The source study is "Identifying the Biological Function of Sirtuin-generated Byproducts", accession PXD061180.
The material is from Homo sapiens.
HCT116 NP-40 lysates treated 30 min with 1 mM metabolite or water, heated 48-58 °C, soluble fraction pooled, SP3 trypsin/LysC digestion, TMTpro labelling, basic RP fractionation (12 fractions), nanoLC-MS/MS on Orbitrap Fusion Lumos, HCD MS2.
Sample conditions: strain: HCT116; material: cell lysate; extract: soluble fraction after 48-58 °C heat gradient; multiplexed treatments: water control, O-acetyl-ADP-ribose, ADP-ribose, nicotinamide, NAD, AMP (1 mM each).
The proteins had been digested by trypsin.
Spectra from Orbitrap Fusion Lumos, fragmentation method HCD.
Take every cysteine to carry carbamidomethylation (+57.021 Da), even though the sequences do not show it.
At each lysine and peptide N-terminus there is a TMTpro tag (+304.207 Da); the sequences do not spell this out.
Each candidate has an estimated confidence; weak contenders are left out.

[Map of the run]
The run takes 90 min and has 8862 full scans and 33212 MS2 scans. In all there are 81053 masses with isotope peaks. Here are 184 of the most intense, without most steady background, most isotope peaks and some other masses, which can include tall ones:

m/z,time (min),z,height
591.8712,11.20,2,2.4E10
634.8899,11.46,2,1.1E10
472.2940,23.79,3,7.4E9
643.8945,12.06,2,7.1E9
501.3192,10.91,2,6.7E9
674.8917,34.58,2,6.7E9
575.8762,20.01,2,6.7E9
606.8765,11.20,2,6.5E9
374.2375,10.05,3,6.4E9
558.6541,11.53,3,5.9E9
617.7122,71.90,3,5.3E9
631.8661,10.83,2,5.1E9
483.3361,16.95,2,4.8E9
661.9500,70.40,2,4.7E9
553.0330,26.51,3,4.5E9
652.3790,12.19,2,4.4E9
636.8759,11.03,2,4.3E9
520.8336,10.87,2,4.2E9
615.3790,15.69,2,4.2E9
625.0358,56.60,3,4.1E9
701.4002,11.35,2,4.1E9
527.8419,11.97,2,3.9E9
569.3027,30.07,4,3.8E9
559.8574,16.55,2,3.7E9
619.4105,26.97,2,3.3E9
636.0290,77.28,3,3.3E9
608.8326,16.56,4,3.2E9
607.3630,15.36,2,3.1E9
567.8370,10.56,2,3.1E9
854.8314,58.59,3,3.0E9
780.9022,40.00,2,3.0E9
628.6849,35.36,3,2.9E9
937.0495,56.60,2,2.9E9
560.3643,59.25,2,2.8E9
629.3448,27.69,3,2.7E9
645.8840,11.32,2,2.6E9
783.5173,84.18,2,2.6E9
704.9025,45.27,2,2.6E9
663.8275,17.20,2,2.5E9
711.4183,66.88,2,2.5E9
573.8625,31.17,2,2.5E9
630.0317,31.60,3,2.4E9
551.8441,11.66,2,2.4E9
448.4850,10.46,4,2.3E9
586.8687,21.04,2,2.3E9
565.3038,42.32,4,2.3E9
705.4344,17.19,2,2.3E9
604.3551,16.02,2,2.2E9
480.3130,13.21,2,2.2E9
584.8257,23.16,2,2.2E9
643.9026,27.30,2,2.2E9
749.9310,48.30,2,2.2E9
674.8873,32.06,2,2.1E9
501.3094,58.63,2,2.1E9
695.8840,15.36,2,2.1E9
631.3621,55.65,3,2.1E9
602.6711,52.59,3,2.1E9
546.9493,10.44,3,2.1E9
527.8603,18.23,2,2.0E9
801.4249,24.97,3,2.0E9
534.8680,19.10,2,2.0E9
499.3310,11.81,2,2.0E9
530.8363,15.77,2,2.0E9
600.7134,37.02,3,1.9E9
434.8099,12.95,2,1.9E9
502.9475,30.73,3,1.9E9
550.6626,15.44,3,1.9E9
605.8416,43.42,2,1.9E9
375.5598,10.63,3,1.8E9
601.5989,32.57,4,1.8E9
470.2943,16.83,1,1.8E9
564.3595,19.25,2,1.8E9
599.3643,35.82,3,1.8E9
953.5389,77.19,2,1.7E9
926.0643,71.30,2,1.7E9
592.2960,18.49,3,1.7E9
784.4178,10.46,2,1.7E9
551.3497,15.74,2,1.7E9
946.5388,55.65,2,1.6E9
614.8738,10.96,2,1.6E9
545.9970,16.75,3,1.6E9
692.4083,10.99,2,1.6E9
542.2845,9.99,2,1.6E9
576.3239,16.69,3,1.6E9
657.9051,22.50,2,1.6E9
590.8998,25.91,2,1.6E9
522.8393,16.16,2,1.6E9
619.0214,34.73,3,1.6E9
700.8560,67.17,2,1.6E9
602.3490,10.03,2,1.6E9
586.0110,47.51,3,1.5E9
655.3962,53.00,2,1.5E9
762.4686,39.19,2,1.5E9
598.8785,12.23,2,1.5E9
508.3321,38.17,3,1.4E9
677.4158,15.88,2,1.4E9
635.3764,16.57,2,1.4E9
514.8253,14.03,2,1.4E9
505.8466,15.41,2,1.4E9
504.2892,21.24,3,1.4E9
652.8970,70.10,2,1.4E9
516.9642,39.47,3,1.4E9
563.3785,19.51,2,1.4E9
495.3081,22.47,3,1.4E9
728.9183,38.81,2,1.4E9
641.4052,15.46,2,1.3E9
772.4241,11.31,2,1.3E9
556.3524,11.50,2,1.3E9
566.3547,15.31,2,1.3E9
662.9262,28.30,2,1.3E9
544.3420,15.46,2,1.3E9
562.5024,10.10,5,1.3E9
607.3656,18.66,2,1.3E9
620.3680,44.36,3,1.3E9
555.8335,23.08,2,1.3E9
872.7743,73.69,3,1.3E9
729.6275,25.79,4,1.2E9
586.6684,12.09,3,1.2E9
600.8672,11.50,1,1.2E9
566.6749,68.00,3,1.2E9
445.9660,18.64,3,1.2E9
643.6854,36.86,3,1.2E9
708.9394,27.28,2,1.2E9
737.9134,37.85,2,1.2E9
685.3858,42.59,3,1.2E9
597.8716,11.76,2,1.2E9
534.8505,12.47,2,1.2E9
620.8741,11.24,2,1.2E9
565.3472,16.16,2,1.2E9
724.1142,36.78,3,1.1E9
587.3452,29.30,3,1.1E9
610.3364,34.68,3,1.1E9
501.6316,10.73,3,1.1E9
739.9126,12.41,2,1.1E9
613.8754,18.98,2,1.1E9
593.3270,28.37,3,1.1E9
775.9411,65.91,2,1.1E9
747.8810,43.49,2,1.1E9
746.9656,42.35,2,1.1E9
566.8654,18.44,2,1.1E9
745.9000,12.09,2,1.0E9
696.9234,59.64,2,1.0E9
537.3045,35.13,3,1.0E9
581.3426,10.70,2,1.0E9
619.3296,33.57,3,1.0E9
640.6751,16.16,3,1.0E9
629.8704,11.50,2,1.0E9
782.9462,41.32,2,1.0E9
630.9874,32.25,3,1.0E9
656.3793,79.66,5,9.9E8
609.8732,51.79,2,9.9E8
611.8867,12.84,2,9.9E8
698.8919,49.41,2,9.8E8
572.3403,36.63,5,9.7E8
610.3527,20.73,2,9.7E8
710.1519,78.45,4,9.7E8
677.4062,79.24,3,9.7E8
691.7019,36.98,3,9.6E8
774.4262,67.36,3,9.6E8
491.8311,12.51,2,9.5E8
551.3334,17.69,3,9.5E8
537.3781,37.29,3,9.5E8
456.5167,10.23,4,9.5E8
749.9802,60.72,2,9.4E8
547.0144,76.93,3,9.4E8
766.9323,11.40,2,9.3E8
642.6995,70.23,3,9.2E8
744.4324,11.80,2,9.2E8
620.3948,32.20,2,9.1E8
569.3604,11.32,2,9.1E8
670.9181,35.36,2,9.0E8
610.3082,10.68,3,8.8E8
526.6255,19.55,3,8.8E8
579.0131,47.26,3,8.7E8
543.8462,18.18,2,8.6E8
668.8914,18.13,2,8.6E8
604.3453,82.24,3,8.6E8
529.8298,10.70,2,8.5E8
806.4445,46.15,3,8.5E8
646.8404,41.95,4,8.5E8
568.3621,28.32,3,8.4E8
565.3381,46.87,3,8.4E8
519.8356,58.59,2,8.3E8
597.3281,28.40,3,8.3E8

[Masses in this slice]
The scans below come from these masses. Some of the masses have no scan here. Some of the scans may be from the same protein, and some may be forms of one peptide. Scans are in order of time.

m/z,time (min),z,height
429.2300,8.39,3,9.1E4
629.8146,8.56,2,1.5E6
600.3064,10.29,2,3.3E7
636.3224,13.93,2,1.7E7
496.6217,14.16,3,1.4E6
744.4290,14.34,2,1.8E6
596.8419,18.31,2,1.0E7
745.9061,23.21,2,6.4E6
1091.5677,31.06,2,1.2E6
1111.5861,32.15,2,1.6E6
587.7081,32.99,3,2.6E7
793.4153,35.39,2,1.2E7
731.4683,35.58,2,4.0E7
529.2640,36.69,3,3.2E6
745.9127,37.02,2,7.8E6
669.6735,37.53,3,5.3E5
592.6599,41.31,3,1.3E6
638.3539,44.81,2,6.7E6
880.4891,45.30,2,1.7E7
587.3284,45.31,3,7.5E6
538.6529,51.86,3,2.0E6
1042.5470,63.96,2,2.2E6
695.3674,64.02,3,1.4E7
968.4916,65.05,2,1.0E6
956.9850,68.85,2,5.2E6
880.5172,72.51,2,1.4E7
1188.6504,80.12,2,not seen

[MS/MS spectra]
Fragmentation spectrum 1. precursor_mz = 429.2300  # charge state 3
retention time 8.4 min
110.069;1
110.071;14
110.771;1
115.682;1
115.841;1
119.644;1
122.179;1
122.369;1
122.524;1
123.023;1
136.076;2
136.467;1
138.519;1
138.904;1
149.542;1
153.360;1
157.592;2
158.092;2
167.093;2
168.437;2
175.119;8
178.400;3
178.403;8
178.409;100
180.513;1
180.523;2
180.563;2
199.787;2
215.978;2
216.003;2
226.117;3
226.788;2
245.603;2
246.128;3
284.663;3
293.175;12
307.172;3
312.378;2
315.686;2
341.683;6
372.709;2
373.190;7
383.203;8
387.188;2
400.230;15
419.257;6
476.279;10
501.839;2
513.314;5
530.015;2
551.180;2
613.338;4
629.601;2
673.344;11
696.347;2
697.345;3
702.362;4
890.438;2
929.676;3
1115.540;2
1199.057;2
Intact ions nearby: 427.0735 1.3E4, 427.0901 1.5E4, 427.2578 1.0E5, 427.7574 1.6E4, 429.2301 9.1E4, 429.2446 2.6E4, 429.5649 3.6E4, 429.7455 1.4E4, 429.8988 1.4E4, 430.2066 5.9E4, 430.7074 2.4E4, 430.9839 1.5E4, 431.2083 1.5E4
Peak identities: [(175.12, "y1 +R"), (400.23, "y3 +PQ"), (513.31, "y4 +I"), (673.34, "y5 +C"), (419.26, "b1 +N"), (476.28, "b2 +G"), (613.34, "b3 +H"), (307.17, "b3^2+"), (387.19, "b4^2+ +C"), (158.09, "y1-NH3"), (383.20, "y3-NH3"), (110.07, "H immonium")]
Proposed peptides: {"NGHCIPQR": 0.99}

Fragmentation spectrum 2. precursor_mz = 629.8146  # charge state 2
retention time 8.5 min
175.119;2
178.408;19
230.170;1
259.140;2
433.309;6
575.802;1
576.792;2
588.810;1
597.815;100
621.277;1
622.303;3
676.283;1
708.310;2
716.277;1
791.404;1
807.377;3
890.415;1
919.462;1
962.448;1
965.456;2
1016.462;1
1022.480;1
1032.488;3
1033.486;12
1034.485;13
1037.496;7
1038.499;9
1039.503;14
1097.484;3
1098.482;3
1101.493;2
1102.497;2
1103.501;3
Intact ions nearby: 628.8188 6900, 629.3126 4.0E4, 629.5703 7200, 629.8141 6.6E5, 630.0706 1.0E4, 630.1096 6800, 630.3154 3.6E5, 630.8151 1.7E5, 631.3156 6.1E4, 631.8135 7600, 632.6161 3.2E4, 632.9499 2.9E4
Peak identities: [(175.12, "y1 +R"), (621.28, "y5"), (708.31, "y6 +S"), (807.38, "y7 +V"), (259.14, "y2-NH3"), (791.40, "b5-CH4SO"), (919.46, "b6-CH4SO"), (965.46, "b6-H2O"), (597.82, "parent-CH4SO^2+")]
Proposed peptides: {"M(ox)VSGCQTR": 0.90}

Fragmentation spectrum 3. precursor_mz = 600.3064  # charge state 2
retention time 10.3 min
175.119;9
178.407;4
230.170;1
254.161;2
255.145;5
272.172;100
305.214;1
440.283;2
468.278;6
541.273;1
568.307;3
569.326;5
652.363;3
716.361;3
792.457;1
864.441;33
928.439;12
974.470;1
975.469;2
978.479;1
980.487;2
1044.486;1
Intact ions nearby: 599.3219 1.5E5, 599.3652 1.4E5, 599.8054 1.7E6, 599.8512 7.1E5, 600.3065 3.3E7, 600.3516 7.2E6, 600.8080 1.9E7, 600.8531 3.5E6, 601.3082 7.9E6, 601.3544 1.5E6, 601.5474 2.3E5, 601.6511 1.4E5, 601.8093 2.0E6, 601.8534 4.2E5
Peak identities: [(175.12, "y1 +R"), (272.17, "y2 +P"), (468.28, "b1 +Y"), (569.33, "b2 +T"), (716.36, "b3 +M(ox)"), (928.44, "b5 +PD"), (254.16, "y2-H2O"), (255.15, "y2-NH3"), (652.36, "b3-CH4SO"), (864.44, "b5-CH4SO"), (440.28, "a1"), (568.31, "parent-CH4SO^2+"), (305.21, "whole tag")]
Proposed peptides: {"YTM(ox)PDPR": 0.99}

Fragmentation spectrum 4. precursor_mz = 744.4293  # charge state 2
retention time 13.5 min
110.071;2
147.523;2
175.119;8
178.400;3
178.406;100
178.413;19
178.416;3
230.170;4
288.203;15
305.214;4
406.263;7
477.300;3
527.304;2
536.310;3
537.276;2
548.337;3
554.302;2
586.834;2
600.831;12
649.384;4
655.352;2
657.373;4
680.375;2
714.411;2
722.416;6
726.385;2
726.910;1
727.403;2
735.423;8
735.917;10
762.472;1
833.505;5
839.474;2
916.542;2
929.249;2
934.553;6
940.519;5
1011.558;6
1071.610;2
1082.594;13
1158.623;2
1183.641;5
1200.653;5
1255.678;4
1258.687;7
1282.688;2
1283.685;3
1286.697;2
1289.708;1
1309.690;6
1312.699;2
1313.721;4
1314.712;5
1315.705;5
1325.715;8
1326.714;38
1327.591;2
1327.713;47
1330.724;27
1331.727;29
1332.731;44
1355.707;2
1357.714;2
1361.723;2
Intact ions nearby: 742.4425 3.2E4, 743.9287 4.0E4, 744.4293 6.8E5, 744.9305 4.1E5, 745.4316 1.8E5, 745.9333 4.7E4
Peak identities: [(175.12, "y1 +R"), (288.20, "y2 +L"), (554.30, "y4 +HE"), (655.35, "y5 +T"), (726.39, "y6 +A"), (839.47, "y7 +L"), (940.52, "y8 +T"), (1011.56, "y9 +A"), (1082.59, "y10 +A"), (406.26, "b1 +T"), (477.30, "b2 +A"), (548.34, "b3 +A"), (649.38, "b4 +T"), (762.47, "b5 +L"), (833.51, "b6 +A"), (934.55, "b7 +T"), (1071.61, "b8 +H"), (536.31, "b8^2+"), (1200.65, "b9 +E"), (600.83, "b9^2+"), (657.37, "b10^2+ +L"), (537.28, "y4-NH3"), (916.54, "b7-H2O"), (527.30, "b8-H2O^2+"), (735.42, "parent-H2O^2+"), (735.92, "parent-NH3^2+"), (110.07, "H immonium"), (305.21, "whole tag")]
Proposed peptides: {"TAATLATHELR": 0.99}

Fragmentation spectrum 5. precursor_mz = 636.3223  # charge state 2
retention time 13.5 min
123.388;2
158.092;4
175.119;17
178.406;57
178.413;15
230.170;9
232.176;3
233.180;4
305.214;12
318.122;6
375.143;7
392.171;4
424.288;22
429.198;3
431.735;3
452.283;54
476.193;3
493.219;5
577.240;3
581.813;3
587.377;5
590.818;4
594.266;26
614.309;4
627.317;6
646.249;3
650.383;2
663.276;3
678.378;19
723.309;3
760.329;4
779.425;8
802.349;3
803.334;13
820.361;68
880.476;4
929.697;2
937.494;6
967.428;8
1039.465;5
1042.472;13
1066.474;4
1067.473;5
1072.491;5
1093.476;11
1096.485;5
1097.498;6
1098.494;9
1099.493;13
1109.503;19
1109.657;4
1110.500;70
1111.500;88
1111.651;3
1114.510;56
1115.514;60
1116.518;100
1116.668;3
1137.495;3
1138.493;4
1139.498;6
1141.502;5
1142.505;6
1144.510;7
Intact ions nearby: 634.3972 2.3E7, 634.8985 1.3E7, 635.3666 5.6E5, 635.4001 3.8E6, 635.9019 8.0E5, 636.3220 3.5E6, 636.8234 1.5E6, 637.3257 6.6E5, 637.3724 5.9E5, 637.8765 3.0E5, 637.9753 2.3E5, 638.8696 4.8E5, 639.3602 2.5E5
Peak identities: [(175.12, "y1 +R"), (392.17, "y3 +GC"), (493.22, "y4 +T"), (594.27, "y5 +T"), (723.31, "y6 +E"), (820.36, "y7 +P"), (452.28, "b1 +F"), (678.38, "b3 +PE"), (779.43, "b4 +T"), (880.48, "b5 +T"), (937.49, "b6 +G"), (158.09, "y1-NH3"), (318.12, "y2-NH3"), (375.14, "y3-NH3"), (476.19, "y4-NH3"), (577.24, "y5-NH3"), (802.35, "y7-H2O"), (803.33, "y7-NH3"), (424.29, "a1"), (650.38, "a3"), (627.32, "parent-H2O^2+"), (429.20, "int(PETT)"), (646.25, "int(PETTGC)"), (305.21, "whole tag")]
Proposed peptides: {"FPETTGCR": 0.99}

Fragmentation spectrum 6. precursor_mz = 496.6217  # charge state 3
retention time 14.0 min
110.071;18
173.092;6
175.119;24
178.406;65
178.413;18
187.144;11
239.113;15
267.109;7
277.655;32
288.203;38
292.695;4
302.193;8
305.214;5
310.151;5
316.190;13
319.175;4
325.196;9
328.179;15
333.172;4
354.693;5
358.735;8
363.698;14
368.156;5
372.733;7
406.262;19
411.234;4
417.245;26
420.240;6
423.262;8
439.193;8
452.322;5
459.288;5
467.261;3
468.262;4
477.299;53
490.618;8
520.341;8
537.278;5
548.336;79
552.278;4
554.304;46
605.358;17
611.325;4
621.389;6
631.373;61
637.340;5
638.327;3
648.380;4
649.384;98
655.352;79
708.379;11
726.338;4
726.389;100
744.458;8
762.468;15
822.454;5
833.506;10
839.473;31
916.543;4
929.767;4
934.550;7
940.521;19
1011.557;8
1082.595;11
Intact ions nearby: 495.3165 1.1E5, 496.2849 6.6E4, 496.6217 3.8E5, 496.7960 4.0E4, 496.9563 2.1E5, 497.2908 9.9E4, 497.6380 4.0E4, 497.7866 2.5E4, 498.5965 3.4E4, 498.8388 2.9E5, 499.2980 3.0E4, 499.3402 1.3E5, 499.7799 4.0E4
The same neutral mass as scan 4, at another charge. The peaks in common include scan 4's y2, y4, y5, y6, y7, y8, y9 and y10.
Peak identities: [(175.12, "y1 +R"), (288.20, "y2 +L"), (417.25, "y3 +E"), (554.30, "y4 +H"), (277.66, "y4^2+"), (655.35, "y5 +T"), (328.18, "y5^2+"), (726.39, "y6 +A"), (363.70, "y6^2+"), (839.47, "y7 +L"), (420.24, "y7^2+"), (940.52, "y8 +T"), (1011.56, "y9 +A"), (1082.60, "y10 +A"), (406.26, "b1 +T"), (477.30, "b2 +A"), (548.34, "b3 +A"), (649.38, "b4 +T"), (762.47, "b5 +L"), (833.51, "b6 +A"), (934.55, "b7 +T"), (537.28, "y4-NH3"), (637.34, "y5-H2O"), (638.33, "y5-NH3"), (319.18, "y5-H2O^2+"), (708.38, "y6-H2O"), (354.69, "y6-H2O^2+"), (822.45, "y7-NH3"), (411.23, "y7-H2O^2+"), (459.29, "b2-H2O"), (631.37, "b4-H2O"), (744.46, "b5-H2O"), (916.54, "b7-H2O"), (520.34, "a3"), (621.39, "a4"), (490.62, "parent-H2O^3+"), (173.09, "int(AT)"), (239.11, "int(TH)"), (267.11, "int(HE)"), (310.15, "int(ATH)"), (368.16, "int(THE)"), (439.19, "int(ATHE)"), (110.07, "H immonium"), (305.21, "whole tag")]
Proposed peptides: {"TAATLATHELR": 0.99}

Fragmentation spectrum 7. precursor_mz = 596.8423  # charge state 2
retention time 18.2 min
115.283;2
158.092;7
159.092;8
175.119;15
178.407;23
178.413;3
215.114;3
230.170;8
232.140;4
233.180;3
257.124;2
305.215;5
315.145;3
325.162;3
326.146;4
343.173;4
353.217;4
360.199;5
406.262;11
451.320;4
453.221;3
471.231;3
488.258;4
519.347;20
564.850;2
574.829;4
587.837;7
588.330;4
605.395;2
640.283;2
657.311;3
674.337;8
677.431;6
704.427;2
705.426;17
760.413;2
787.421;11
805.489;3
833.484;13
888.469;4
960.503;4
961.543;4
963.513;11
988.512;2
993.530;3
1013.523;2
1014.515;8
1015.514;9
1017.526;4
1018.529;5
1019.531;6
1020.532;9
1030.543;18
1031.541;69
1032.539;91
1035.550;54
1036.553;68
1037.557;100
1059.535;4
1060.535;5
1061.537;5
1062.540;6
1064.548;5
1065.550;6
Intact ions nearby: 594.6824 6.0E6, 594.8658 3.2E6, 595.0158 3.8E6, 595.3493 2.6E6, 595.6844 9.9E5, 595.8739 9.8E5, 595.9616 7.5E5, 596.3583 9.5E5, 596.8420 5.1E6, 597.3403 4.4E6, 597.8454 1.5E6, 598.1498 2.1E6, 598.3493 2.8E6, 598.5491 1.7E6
Peak identities: [(175.12, "y1 +R"), (232.14, "y2 +G"), (360.20, "y3 +Q"), (488.26, "y4 +Q"), (674.34, "y5 +W"), (787.42, "y6 +L"), (406.26, "b1 +T"), (519.35, "b2 +L"), (705.43, "b3 +W"), (833.48, "b4 +Q"), (961.54, "b5 +Q"), (158.09, "y1-NH3"), (215.11, "y2-NH3"), (343.17, "y3-NH3"), (471.23, "y4-NH3"), (657.31, "y5-NH3"), (677.43, "a3"), (805.49, "a4"), (587.84, "parent-H2O^2+"), (588.33, "parent-NH3^2+"), (159.09, "W immonium"), (305.22, "whole tag")]
Proposed peptides: {"TLWQQGR": 0.99}

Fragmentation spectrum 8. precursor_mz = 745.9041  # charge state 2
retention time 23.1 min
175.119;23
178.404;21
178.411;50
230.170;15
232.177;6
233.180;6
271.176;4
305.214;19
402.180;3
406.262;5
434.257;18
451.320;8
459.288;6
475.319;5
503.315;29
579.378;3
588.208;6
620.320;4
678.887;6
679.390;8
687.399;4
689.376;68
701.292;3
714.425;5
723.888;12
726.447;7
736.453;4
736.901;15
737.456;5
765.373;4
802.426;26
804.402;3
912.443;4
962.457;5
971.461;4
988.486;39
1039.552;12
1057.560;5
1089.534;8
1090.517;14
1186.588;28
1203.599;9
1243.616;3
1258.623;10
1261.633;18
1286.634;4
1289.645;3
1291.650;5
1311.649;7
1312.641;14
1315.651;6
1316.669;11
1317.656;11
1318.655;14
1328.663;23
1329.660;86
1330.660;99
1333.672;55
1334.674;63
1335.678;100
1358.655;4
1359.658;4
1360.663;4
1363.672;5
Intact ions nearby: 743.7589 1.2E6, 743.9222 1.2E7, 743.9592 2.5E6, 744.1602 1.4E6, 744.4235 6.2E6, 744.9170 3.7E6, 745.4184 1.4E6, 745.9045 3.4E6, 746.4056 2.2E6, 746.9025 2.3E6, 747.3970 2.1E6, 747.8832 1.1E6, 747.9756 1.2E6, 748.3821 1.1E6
Peak identities: [(175.12, "y1 +R"), (689.38, "y5"), (804.40, "y6 +D"), (988.49, "y8 +PS"), (1089.53, "y9 +T"), (503.32, "b2 +PT"), (687.40, "b4 +PS"), (802.43, "b5 +D"), (962.46, "b6 +C"), (1090.52, "b7 +Q"), (1203.60, "b8 +L"), (271.18, "y2-NH3"), (971.46, "y8-NH3"), (475.32, "a2"), (736.90, "parent-H2O^2+"), (402.18, "int(CQL)"), (588.21, "int(PSDCQ)"), (701.29, "int(PSDCQL)"), (305.21, "whole tag")]
Proposed peptides: {"PTPSDCQLLR": 0.99}

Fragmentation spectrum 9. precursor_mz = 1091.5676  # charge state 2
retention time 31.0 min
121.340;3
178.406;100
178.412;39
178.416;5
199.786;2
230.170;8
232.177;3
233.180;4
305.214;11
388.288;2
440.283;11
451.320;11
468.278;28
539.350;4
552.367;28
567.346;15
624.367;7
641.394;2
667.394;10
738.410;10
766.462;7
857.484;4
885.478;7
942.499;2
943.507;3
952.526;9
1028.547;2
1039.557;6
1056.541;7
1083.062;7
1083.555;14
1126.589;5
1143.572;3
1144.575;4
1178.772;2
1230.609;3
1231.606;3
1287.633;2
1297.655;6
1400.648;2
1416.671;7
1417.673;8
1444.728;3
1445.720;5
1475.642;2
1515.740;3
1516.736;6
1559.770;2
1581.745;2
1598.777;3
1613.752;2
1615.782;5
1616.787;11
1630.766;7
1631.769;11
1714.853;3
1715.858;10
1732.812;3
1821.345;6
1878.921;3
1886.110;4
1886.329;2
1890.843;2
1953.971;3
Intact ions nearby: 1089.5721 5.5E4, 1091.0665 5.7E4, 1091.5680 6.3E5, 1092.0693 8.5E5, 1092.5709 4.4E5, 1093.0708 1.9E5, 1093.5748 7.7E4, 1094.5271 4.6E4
Peak identities: [(451.32, "y1 +K"), (552.37, "y2 +T"), (667.39, "y3 +D"), (766.46, "y4 +V"), (952.53, "y6 +GE"), (1039.56, "y7 +S"), (1126.59, "y8 +S"), (1297.66, "y10 +GN"), (1444.73, "y11 +F"), (1615.78, "y13 +GN"), (1714.85, "y14 +V"), (305.21, "whole tag"), (1445.72, "y11 13C"), (1616.79, "y13 13C"), (1715.86, "y14 13C")]
Proposed peptides: {"CVGNFGNSSGEVDTK via the M+3 peak": 0.90}

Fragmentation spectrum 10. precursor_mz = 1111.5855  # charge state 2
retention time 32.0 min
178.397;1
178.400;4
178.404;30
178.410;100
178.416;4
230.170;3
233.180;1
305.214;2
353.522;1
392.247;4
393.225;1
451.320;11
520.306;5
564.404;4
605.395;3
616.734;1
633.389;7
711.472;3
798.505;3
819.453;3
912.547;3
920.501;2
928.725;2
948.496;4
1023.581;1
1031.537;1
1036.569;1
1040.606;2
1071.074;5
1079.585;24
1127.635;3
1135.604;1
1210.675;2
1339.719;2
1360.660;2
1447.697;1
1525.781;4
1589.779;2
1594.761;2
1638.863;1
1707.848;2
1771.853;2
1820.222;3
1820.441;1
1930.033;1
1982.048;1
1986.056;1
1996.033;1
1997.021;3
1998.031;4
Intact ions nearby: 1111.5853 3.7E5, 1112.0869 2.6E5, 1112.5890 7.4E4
Peak identities: [(451.32, "y1 +K"), (564.40, "y2 +I"), (711.47, "y3 +F"), (798.51, "y4 +S"), (912.55, "y5 +N"), (1040.61, "y6 +Q"), (1127.64, "y7 +S"), (1589.78, "y11"), (392.25, "b1 +S"), (520.31, "b2 +Q"), (633.39, "b3 +I"), (819.45, "b5 +GE"), (948.50, "b6 +E"), (1771.85, "b13"), (1023.58, "y6-NH3"), (1210.68, "y8-CH4SO"), (1339.72, "y9-CH4SO"), (1525.78, "y11-CH4SO"), (1638.86, "y12-CH4SO"), (1031.54, "b7-CH4SO"), (1360.66, "b10-CH4SO"), (1447.70, "b11-CH4SO"), (1594.76, "b12-CH4SO"), (1707.85, "b13-CH4SO"), (605.40, "a3"), (920.50, "a6"), (1079.59, "parent-CH4SO^2+"), (305.21, "whole tag")]
Proposed peptides: {"SQIGEEM(ox)SQNSFIK": 0.99}

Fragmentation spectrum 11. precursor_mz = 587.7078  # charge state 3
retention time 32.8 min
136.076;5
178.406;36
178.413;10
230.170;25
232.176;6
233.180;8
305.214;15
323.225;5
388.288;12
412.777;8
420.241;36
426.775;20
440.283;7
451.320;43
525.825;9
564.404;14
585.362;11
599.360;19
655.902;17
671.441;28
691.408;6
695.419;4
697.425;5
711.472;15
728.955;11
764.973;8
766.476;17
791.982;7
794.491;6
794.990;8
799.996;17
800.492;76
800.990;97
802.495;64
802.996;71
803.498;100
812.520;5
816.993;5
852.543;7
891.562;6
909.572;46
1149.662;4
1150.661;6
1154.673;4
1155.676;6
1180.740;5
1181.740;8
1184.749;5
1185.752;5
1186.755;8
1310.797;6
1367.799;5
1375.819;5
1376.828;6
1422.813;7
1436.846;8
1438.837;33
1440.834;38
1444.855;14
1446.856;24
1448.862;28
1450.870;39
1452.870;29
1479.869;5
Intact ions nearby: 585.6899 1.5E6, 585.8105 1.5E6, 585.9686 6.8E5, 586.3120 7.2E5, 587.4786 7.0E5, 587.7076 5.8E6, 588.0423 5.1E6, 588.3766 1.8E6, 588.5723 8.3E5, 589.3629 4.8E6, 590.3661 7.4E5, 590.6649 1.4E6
Peak identities: [(451.32, "y1 +K"), (564.40, "y2 +I"), (711.47, "y3 +F"), (812.52, "y4 +T"), (909.57, "y5 +P"), (671.44, "y6^2+ +K"), (420.24, "b1 +D"), (852.54, "b2 +K"), (426.78, "b2^2+"), (525.83, "b4^2+ +PT"), (599.36, "b5^2+ +F"), (1310.80, "b6 +I"), (655.90, "b6^2+"), (891.56, "y5-H2O"), (305.21, "whole tag")]
Proposed peptides: {"DKPTFIK": 0.99}

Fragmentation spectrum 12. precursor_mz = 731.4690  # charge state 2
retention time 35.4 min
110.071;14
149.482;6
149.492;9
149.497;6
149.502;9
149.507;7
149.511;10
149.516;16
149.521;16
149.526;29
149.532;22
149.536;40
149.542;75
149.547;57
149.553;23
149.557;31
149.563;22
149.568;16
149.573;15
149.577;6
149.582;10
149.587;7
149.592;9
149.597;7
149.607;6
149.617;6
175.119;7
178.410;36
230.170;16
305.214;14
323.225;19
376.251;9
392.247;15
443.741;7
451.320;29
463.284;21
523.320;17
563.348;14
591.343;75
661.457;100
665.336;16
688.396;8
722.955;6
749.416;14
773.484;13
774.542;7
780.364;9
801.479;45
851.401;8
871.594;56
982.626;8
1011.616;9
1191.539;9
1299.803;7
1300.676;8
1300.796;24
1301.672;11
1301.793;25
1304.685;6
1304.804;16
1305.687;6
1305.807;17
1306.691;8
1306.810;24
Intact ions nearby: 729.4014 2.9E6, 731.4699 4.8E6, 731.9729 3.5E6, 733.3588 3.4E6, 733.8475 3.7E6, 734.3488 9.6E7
Peak identities: [(451.32, "y1 +K"), (661.46, "y3 +PL"), (774.54, "y4 +L"), (871.59, "y5 +P"), (392.25, "b1 +S"), (463.28, "b2 +A"), (591.34, "b3 +Q"), (688.40, "b4 +P"), (801.48, "b5 +L"), (1011.62, "b7 +PL"), (982.63, "y6-NH3"), (563.35, "a3"), (773.48, "a5"), (722.96, "parent-NH3^2+"), (305.21, "whole tag")]
Proposed peptides: {"SAQPLPLK": 0.99}

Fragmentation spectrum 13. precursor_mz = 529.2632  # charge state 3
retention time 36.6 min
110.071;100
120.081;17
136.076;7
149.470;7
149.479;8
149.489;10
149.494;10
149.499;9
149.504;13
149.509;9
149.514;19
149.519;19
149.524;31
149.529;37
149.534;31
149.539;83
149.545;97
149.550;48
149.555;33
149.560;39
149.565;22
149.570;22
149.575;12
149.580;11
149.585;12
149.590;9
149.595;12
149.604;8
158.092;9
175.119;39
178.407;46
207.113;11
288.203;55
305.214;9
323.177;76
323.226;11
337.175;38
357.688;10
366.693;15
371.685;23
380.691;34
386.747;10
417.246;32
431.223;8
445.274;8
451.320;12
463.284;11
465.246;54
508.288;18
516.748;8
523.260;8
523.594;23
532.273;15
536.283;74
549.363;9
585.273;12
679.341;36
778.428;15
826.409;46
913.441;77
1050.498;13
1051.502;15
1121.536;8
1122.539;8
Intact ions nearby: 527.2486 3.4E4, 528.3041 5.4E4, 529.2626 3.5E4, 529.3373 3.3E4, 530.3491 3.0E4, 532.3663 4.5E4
Peak identities: [(175.12, "y1 +R"), (288.20, "y2 +L"), (417.25, "y3 +E"), (532.27, "y4 +D"), (679.34, "y5 +F"), (826.41, "y6 +F"), (913.44, "y7 +S"), (1050.50, "y8 +H"), (1121.54, "y9 +A"), (465.25, "b1 +C"), (536.28, "b2 +A"), (337.18, "b3^2+ +H"), (380.69, "b4^2+ +S"), (585.27, "b7^2+ +FFD"), (158.09, "y1-NH3"), (516.75, "y8-H2O^2+"), (371.69, "b4-H2O^2+"), (508.29, "a2"), (523.26, "parent-H2O^3+"), (110.07, "H immonium"), (120.08, "F immonium"), (305.21, "whole tag"), (1051.50, "y8 13C"), (1122.54, "y9 13C")]
Proposed peptides: {"CAHSFFDELR": 0.99}

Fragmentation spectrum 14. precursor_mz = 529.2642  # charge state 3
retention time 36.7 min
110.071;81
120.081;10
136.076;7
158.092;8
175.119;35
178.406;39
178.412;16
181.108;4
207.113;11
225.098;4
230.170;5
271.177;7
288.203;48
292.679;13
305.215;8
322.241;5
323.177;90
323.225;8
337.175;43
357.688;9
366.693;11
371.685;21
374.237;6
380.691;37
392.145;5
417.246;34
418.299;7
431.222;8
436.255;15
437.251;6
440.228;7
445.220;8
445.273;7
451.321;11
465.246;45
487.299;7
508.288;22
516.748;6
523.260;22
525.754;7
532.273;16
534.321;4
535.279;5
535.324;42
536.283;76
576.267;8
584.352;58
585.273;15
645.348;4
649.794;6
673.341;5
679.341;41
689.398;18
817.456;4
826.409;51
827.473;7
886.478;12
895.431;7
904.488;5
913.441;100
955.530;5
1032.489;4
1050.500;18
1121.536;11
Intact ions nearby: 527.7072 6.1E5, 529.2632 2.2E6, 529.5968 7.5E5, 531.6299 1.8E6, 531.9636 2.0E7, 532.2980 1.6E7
The same precursor as scan 13 and at about the same time. The peaks in common include scan 13's y2, y3, y4, y5, y6, y7, y8 and y9.
Peak identities: [(175.12, "y1 +R"), (288.20, "y2 +L"), (417.25, "y3 +E"), (532.27, "y4 +D"), (679.34, "y5 +F"), (826.41, "y6 +F"), (913.44, "y7 +S"), (1050.50, "y8 +H"), (525.75, "y8^2+"), (1121.54, "y9 +A"), (465.25, "b1 +C"), (536.28, "b2 +A"), (673.34, "b3 +H"), (337.18, "b3^2+"), (380.69, "b4^2+ +S"), (585.27, "b7^2+ +FFD"), (649.79, "b8^2+ +E"), (158.09, "y1-NH3"), (271.18, "y2-NH3"), (895.43, "y7-H2O"), (1032.49, "y8-H2O"), (516.75, "y8-H2O^2+"), (371.69, "b4-H2O^2+"), (445.22, "b5-H2O^2+"), (576.27, "b7-H2O^2+"), (437.25, "a1"), (508.29, "a2"), (645.35, "a3"), (523.26, "parent-H2O^3+"), (225.10, "int(HS)"), (392.15, "int(FDE)"), (110.07, "H immonium"), (120.08, "F immonium"), (305.22, "whole tag")]
Proposed peptides: {"CAHSFFDELR": 0.99}

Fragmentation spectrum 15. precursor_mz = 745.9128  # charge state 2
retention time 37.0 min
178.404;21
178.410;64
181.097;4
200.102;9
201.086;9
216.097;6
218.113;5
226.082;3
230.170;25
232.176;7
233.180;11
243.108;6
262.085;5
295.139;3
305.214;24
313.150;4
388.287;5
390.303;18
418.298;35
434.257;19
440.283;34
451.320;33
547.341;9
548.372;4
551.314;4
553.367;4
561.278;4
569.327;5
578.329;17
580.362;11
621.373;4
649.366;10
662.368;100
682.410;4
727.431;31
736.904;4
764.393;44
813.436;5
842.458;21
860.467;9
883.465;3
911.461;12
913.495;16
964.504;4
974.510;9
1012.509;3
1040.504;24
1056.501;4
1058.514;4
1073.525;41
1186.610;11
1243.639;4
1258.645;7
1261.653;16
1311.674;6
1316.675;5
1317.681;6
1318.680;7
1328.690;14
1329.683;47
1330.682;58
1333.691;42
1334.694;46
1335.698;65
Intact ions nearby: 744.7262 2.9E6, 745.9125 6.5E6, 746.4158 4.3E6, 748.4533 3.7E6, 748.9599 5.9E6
Peak identities: [(451.32, "y1 +K"), (580.36, "y2 +E"), (727.43, "y3 +F"), (842.46, "y4 +D"), (913.50, "y5 +A"), (1073.53, "y6 +C"), (418.30, "b1 +I"), (578.33, "b2 +C"), (649.37, "b3 +A"), (764.39, "b4 +D"), (911.46, "b5 +F"), (1040.50, "b6 +E"), (1056.50, "y6-NH3"), (390.30, "a1"), (621.37, "a3"), (883.47, "a5"), (1012.51, "a6"), (736.90, "parent-H2O^2+"), (305.21, "whole tag")]
Proposed peptides: {"ICADFEK": 0.99}

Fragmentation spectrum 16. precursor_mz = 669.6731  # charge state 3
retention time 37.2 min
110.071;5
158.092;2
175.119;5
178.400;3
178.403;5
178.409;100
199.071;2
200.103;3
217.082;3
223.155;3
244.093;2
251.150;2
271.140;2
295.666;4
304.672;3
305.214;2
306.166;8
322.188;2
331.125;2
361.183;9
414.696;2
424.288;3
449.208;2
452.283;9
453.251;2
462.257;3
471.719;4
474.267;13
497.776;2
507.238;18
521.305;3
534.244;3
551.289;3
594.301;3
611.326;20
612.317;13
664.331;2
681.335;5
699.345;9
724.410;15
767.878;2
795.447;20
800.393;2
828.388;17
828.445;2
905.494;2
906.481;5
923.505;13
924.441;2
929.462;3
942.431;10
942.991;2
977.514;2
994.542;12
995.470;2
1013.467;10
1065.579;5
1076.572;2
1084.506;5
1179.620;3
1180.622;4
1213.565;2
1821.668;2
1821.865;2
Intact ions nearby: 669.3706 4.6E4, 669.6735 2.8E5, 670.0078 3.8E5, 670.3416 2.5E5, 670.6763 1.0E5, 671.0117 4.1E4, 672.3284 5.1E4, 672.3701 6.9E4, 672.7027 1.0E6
Peak identities: [(175.12, "y1 +R"), (361.18, "y3 +GE"), (474.27, "y4 +L"), (611.33, "y5 +H"), (306.17, "y5^2+"), (724.41, "y6 +L"), (795.45, "y7 +A"), (923.51, "y8 +Q"), (462.26, "y8^2+"), (994.54, "y9 +A"), (497.78, "y9^2+"), (1065.58, "y10 +A"), (1179.62, "y11 +N"), (452.28, "b1 +F"), (612.32, "b2 +C"), (699.35, "b3 +S"), (828.39, "b4 +E"), (942.43, "b5 +N"), (1013.47, "b6 +A"), (1084.51, "b7 +A"), (158.09, "y1-NH3"), (905.49, "y8-H2O"), (906.48, "y8-NH3"), (453.25, "y8-H2O^2+"), (977.51, "y9-NH3"), (594.30, "b2-H2O"), (681.34, "b3-H2O"), (424.29, "a1"), (800.39, "a4"), (199.07, "int(SE-H2O)"), (200.10, "int(AQ)"), (217.08, "int(SE)"), (223.16, "int(LH-CO)"), (244.09, "int(EN)"), (251.15, "int(LH)"), (271.14, "int(AAQ)"), (322.19, "int(ALH)"), (331.13, "int(SEN)"), (110.07, "H immonium"), (305.21, "whole tag"), (1180.62, "y11 13C")]
Proposed peptides: {"FCSENAAQALHLGER": 0.99}

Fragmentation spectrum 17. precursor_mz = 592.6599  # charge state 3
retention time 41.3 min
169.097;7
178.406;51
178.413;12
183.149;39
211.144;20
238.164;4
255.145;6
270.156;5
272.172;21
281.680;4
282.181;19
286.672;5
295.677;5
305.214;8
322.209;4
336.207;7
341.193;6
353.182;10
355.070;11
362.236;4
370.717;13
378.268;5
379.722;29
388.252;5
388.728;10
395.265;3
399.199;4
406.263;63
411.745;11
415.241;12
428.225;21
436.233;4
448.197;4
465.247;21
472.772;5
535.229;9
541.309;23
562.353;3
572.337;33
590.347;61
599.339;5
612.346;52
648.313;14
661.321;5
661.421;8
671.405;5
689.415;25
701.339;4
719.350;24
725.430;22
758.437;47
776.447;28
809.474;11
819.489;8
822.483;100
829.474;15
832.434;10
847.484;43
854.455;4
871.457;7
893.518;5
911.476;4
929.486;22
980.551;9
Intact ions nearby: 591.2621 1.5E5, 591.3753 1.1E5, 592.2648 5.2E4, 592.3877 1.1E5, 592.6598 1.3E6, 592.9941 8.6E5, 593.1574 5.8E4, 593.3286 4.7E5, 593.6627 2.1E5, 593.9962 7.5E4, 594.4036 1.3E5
Peak identities: [(448.20, "y3 +CP(ox)R"), (535.23, "y4 +S"), (648.31, "y5 +L"), (719.35, "y6 +A"), (832.43, "y7 +L"), (929.49, "y8 +P"), (465.25, "y8^2+"), (406.26, "b1 +T"), (590.35, "b3 +PS"), (689.42, "b4 +V"), (776.45, "b5 +S"), (847.48, "b6 +A"), (270.16, "y2-H2O"), (701.34, "y6-H2O"), (911.48, "y8-H2O"), (572.34, "b3-H2O"), (671.41, "b4-H2O"), (758.44, "b5-H2O"), (829.47, "b6-H2O"), (378.27, "a1"), (562.35, "a3"), (661.42, "a4"), (819.49, "a6"), (169.10, "int(AP)"), (183.15, "int(PL-CO)"), (211.14, "int(PL)"), (282.18, "int(APL)"), (395.27, "int(PLAL)"), (305.21, "whole tag")]
Proposed peptides: {"TPSVSAPLALSCP(ox)R": 0.50}

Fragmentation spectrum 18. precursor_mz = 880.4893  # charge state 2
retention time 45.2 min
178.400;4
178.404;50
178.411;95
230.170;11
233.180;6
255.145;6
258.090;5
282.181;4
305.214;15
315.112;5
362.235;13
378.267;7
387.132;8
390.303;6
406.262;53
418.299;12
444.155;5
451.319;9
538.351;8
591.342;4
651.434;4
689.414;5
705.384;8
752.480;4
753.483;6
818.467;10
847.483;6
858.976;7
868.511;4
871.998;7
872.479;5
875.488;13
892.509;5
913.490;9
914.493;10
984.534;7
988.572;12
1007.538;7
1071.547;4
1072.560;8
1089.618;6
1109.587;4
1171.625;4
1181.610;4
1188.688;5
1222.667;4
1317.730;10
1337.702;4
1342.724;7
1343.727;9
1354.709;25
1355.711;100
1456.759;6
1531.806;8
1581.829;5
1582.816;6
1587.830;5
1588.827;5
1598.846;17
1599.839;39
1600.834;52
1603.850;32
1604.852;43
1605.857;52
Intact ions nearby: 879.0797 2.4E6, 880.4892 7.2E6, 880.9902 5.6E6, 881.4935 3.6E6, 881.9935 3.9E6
Peak identities: [(913.49, "y8"), (984.53, "y9 +A"), (1354.71, "y13"), (406.26, "b1 +T"), (689.41, "b4 +PSV"), (847.48, "b6 +SA"), (255.15, "y2-NH3"), (378.27, "a1"), (305.21, "whole tag"), (914.49, "y8 13C")]
Proposed peptides: {"TPSVSAPLALSCPR": 0.90}

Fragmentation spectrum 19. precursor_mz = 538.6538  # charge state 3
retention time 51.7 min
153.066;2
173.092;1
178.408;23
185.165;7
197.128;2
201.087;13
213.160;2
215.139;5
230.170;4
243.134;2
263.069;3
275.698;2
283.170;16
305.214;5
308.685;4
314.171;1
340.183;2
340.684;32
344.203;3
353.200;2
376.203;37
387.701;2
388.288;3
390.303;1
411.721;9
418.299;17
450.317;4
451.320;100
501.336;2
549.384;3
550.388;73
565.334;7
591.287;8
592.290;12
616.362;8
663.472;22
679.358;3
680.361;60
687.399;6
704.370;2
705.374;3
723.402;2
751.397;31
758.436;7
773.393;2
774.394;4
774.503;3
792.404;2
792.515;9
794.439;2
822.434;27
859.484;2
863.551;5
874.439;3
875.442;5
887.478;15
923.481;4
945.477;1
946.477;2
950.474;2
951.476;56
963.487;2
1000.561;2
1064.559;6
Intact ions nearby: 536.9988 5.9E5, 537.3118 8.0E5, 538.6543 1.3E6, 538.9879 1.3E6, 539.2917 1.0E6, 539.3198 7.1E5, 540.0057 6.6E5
Peak identities: [(451.32, "y1 +K"), (550.39, "y2 +V"), (275.70, "y2^2+"), (663.47, "y3 +L"), (792.52, "y4 +E"), (863.55, "y5 +A"), (418.30, "b1 +L"), (565.33, "b2 +M(ox)"), (680.36, "b3 +D"), (751.40, "b4 +A"), (822.43, "b5 +A"), (951.48, "b6 +E"), (1064.56, "b7 +L"), (774.50, "y4-H2O"), (501.34, "b2-CH4SO"), (616.36, "b3-CH4SO"), (687.40, "b4-CH4SO"), (758.44, "b5-CH4SO"), (887.48, "b6-CH4SO"), (1000.56, "b7-CH4SO"), (390.30, "a1"), (723.40, "a4"), (794.44, "a5"), (923.48, "a6"), (173.09, "int(AE-CO)"), (185.17, "int(LV-CO)"), (201.09, "int(AE)"), (213.16, "int(LV)"), (215.14, "int(EL-CO)"), (243.13, "int(EL)"), (263.07, "int(M(ox)D)"), (314.17, "int(AEL)"), (305.21, "whole tag")]
Proposed peptides: {"LM(ox)DAAELVK": 0.99}

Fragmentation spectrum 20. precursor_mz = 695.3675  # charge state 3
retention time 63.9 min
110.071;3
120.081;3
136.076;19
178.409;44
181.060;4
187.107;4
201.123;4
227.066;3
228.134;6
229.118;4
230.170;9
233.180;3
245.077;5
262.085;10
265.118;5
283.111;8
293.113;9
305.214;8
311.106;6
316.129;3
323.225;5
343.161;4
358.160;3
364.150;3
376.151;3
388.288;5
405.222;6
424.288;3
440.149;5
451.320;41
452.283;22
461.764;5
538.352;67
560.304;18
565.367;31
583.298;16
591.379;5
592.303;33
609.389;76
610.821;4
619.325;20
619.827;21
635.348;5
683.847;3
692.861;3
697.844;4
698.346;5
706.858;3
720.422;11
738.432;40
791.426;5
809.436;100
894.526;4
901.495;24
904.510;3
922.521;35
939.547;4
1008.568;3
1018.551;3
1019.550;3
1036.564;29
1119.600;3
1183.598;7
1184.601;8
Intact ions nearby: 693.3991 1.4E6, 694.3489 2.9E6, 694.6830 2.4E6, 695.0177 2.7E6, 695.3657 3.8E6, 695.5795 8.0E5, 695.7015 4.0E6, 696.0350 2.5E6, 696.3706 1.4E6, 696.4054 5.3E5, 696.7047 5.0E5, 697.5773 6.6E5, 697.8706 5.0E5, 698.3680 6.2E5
Peak identities: [(451.32, "y1 +K"), (538.35, "y2 +S"), (609.39, "y3 +A"), (738.43, "y4 +E"), (901.50, "y5 +Y"), (452.28, "b1 +F"), (565.37, "b2 +I"), (809.44, "b4 +ED"), (922.52, "b5 +L"), (1036.56, "b6 +N"), (1183.60, "b7 +M(ox)"), (591.38, "y3-H2O"), (720.42, "y4-H2O"), (791.43, "b4-H2O"), (904.51, "b5-H2O"), (1018.55, "b6-H2O"), (1119.60, "b7-CH4SO"), (424.29, "a1"), (894.53, "a5"), (1008.57, "a6"), (201.12, "int(DL-CO)"), (227.07, "int(ED-H2O)"), (228.13, "int(LN)"), (229.12, "int(DL)"), (245.08, "int(ED)"), (262.09, "int(NM(ox))"), (265.12, "int(YE-CO)"), (283.11, "int(M(ox)Y-CO)"), (293.11, "int(YE)"), (311.11, "int(M(ox)Y)"), (343.16, "int(DLN)"), (358.16, "int(IED)"), (364.15, "int(YEA)"), (440.15, "int(M(ox)YE)"), (120.08, "F immonium"), (136.08, "Y immonium"), (305.21, "whole tag"), (1019.55, "b6-H2O 13C"), (1184.60, "b7 13C")]
Proposed peptides: {"FIEDLNM(ox)YEASK": 0.99}

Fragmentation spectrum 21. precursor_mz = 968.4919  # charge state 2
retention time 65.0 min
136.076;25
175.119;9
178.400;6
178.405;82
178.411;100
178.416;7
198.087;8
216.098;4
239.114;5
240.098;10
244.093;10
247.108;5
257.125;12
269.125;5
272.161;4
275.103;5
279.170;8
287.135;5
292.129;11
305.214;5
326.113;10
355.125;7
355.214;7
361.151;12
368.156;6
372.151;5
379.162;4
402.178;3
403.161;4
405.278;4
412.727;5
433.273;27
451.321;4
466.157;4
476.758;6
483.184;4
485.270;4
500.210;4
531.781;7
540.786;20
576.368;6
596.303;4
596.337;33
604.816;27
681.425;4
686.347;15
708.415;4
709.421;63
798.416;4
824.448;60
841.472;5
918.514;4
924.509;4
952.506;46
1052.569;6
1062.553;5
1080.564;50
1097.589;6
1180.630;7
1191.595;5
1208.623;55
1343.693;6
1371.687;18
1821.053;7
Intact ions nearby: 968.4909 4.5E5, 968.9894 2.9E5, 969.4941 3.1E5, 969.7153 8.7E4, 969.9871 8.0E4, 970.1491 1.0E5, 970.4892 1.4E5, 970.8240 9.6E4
Peak identities: [(279.17, "y2 +LF"), (433.27, "b1 +Q"), (596.34, "b2 +Y"), (709.42, "b3 +L"), (824.45, "b4 +D"), (952.51, "b5 +Q"), (1080.56, "b6 +Q"), (1208.62, "b7 +Q"), (1371.69, "b8 +Y"), (1062.55, "b6-H2O"), (1191.60, "b7-NH3"), (405.28, "a1"), (681.43, "a3"), (924.51, "a5"), (1052.57, "a6"), (1180.63, "a7"), (1343.69, "a8"), (198.09, "int(QS-H2O)"), (216.10, "int(QS)"), (244.09, "int(DQ)"), (257.13, "int(QQ)"), (269.13, "int(QSA-H2O)"), (272.16, "int(SAL)"), (287.14, "int(QSA)"), (292.13, "int(QY)"), (361.15, "int(YQS-H2O)"), (372.15, "int(DQQ)"), (379.16, "int(YQS)"), (500.21, "int(DQQQ)"), (136.08, "Y immonium"), (305.21, "whole tag")]
Proposed peptides: {"QYLDQQQYQSALF": 0.99}

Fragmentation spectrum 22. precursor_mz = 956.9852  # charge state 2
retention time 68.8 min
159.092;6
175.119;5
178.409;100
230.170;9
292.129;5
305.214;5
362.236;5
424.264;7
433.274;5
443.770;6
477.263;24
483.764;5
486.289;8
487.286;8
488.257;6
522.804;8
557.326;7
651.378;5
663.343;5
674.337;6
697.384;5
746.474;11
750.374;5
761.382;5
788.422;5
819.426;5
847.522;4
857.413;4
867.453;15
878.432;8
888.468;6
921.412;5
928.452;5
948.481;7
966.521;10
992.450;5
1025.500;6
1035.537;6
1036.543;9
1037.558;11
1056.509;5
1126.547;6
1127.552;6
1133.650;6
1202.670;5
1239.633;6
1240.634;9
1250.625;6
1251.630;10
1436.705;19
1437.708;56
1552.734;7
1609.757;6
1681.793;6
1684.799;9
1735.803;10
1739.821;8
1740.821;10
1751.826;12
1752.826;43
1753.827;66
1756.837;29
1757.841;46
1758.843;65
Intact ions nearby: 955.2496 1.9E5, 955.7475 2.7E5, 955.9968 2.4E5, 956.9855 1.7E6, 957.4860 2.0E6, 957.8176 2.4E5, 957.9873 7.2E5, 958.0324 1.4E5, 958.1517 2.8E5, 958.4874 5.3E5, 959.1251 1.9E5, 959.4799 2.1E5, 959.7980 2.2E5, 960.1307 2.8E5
Against scan 7, the neutral mass is about 720.29 Da heavier. Recurring here: that scan's y1, y4 and y5. Shifted by that mass: that scan's b1 to 1126.55 (b7 here), b2 to 1239.63 (b8 here).
Peak identities: [(175.12, "y1 +R"), (488.26, "y4 +QQG"), (674.34, "y5 +W"), (888.47, "y7 +TL"), (1035.54, "y8 +F"), (1250.63, "y10 +SQ"), (1436.71, "y11 +W"), (362.24, "b1 +G"), (477.26, "b2 +D"), (663.34, "b3 +W"), (750.37, "b4 +S"), (878.43, "b5 +Q"), (1025.50, "b6 +F"), (1126.55, "b7 +T"), (1239.63, "b8 +L"), (159.09, "W immonium"), (305.21, "whole tag"), (1127.55, "b7 13C")]
Proposed peptides: {"GDWSQFTLWQQGR": 0.99}

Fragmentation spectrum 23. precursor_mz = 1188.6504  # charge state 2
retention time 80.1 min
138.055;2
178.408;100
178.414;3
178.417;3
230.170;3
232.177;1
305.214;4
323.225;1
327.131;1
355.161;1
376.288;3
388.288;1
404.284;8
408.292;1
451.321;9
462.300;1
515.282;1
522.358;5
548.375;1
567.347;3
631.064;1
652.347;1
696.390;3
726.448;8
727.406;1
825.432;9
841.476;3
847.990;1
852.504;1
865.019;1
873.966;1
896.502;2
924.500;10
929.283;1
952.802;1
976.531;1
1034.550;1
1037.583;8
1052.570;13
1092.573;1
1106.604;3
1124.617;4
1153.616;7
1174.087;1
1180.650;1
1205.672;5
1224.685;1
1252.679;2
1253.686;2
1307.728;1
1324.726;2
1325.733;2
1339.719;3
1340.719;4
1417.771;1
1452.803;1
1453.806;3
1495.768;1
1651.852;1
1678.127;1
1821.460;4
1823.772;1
Peak identities: [(451.32, "y1 +K"), (522.36, "y2 +A"), (726.45, "y4 +GF"), (841.48, "y5 +D"), (1052.57, "y7 +PN"), (1153.62, "y8 +T"), (1252.68, "y9 +V"), (1339.72, "y10 +S"), (1452.80, "y11 +L"), (404.28, "b1 +V"), (567.35, "b2 +Y"), (696.39, "b3 +E"), (825.43, "b4 +E"), (924.50, "b5 +V"), (1037.58, "b6 +L"), (1124.62, "b7 +S"), (1324.73, "b9 +VT"), (1034.55, "y7-H2O"), (1106.60, "b7-H2O"), (1205.67, "b8-H2O"), (376.29, "a1"), (896.50, "a5"), (327.13, "int(PND)"), (305.21, "whole tag"), (1253.69, "y9 13C"), (1325.73, "b9 13C"), (1340.72, "y10 13C")]
Proposed peptides: {"VYEEVLSVTPNDGFAK": 0.99}

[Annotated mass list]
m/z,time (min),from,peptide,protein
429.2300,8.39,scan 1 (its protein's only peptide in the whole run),NGHCIPQR,SORL1 (rests on one peptide)
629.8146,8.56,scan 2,M(ox)VSGCQTR,LRRC47
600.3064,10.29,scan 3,YTM(ox)PDPR,DARS1
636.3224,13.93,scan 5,FPETTGCR,ASPH
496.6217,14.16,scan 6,TAATLATHELR,LRRC47
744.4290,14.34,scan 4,TAATLATHELR,LRRC47
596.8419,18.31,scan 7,TLWQQGR,ASPH
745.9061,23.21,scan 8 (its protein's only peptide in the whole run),PTPSDCQLLR,ADAP1 (rests on one peptide)
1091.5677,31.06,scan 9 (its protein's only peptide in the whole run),CVGNFGNSSGEVDTK via the M+3 peak,CWF19L1 (rests on one peptide)
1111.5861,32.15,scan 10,SQIGEEM(ox)SQNSFIK,ACIN1
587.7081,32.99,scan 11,DKPTFIK,DDB2
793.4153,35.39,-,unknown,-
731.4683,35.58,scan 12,SAQPLPLK,ACIN1
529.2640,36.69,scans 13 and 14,CAHSFFDELR,GSK3B (or a close relative)
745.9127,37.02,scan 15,ICADFEK,DARS1
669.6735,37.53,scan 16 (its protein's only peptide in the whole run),FCSENAAQALHLGER,TRIM8 (rests on one peptide)
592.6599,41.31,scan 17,TPSVSAPLALSCP(ox)R (uncertain),"LIMD1, if the peptide is right"
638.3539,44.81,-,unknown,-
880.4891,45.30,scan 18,TPSVSAPLALSCPR,LIMD1
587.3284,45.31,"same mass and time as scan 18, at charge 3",TPSVSAPLALSCPR,LIMD1
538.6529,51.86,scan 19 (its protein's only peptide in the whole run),LM(ox)DAAELVK,CWF19L1 (rests on one peptide)
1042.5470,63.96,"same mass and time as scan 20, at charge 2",FIEDLNM(ox)YEASK,LIMD1
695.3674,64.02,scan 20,FIEDLNM(ox)YEASK,LIMD1
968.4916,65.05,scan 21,QYLDQQQYQSALF,CDC16
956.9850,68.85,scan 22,GDWSQFTLWQQGR,ASPH
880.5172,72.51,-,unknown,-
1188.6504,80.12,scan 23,VYEEVLSVTPNDGFAK,ASPH

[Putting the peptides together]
- Scans 2, 4 and 6: 2 peptides of Leucine-rich repeat-containing protein 47 (LRRC47, Q8N1G4). These scans cover residues 245-252 and 371-381 of its 583 residues.
- Scans 3 and 15: 2 peptides of Aspartate--tRNA ligase, cytoplasmic (DARS1, P14868). These scans cover residues 258-264 and 402-408 of its 501 residues.
- Scans 5, 7, 22 and 23: 4 peptides of Aspartyl/asparaginyl beta-hydroxylase (ASPH, Q12797). These scans cover residues 476-491, 623-635 and 654-661 of its 758 residues.
- Scans 9 and 19: 2 peptides of CWF19-like protein 1 (CWF19L1, Q69YN2). These scans cover residues 160-174 and 248-256 of its 538 residues.
- Scans 10 and 12: 2 peptides of Apoptotic chromatin condensation inducer in the nucleus (ACIN1, Q9UKV3). These scans cover residues 125-138 and 525-532 of its 1341 residues.
- Scans 18 and 20: 2 peptides of LIM domain-containing protein 1 (LIMD1, Q9UGP4). These scans cover residues 14-25 and 294-307 of its 676 residues. Scan 17 may belong here too.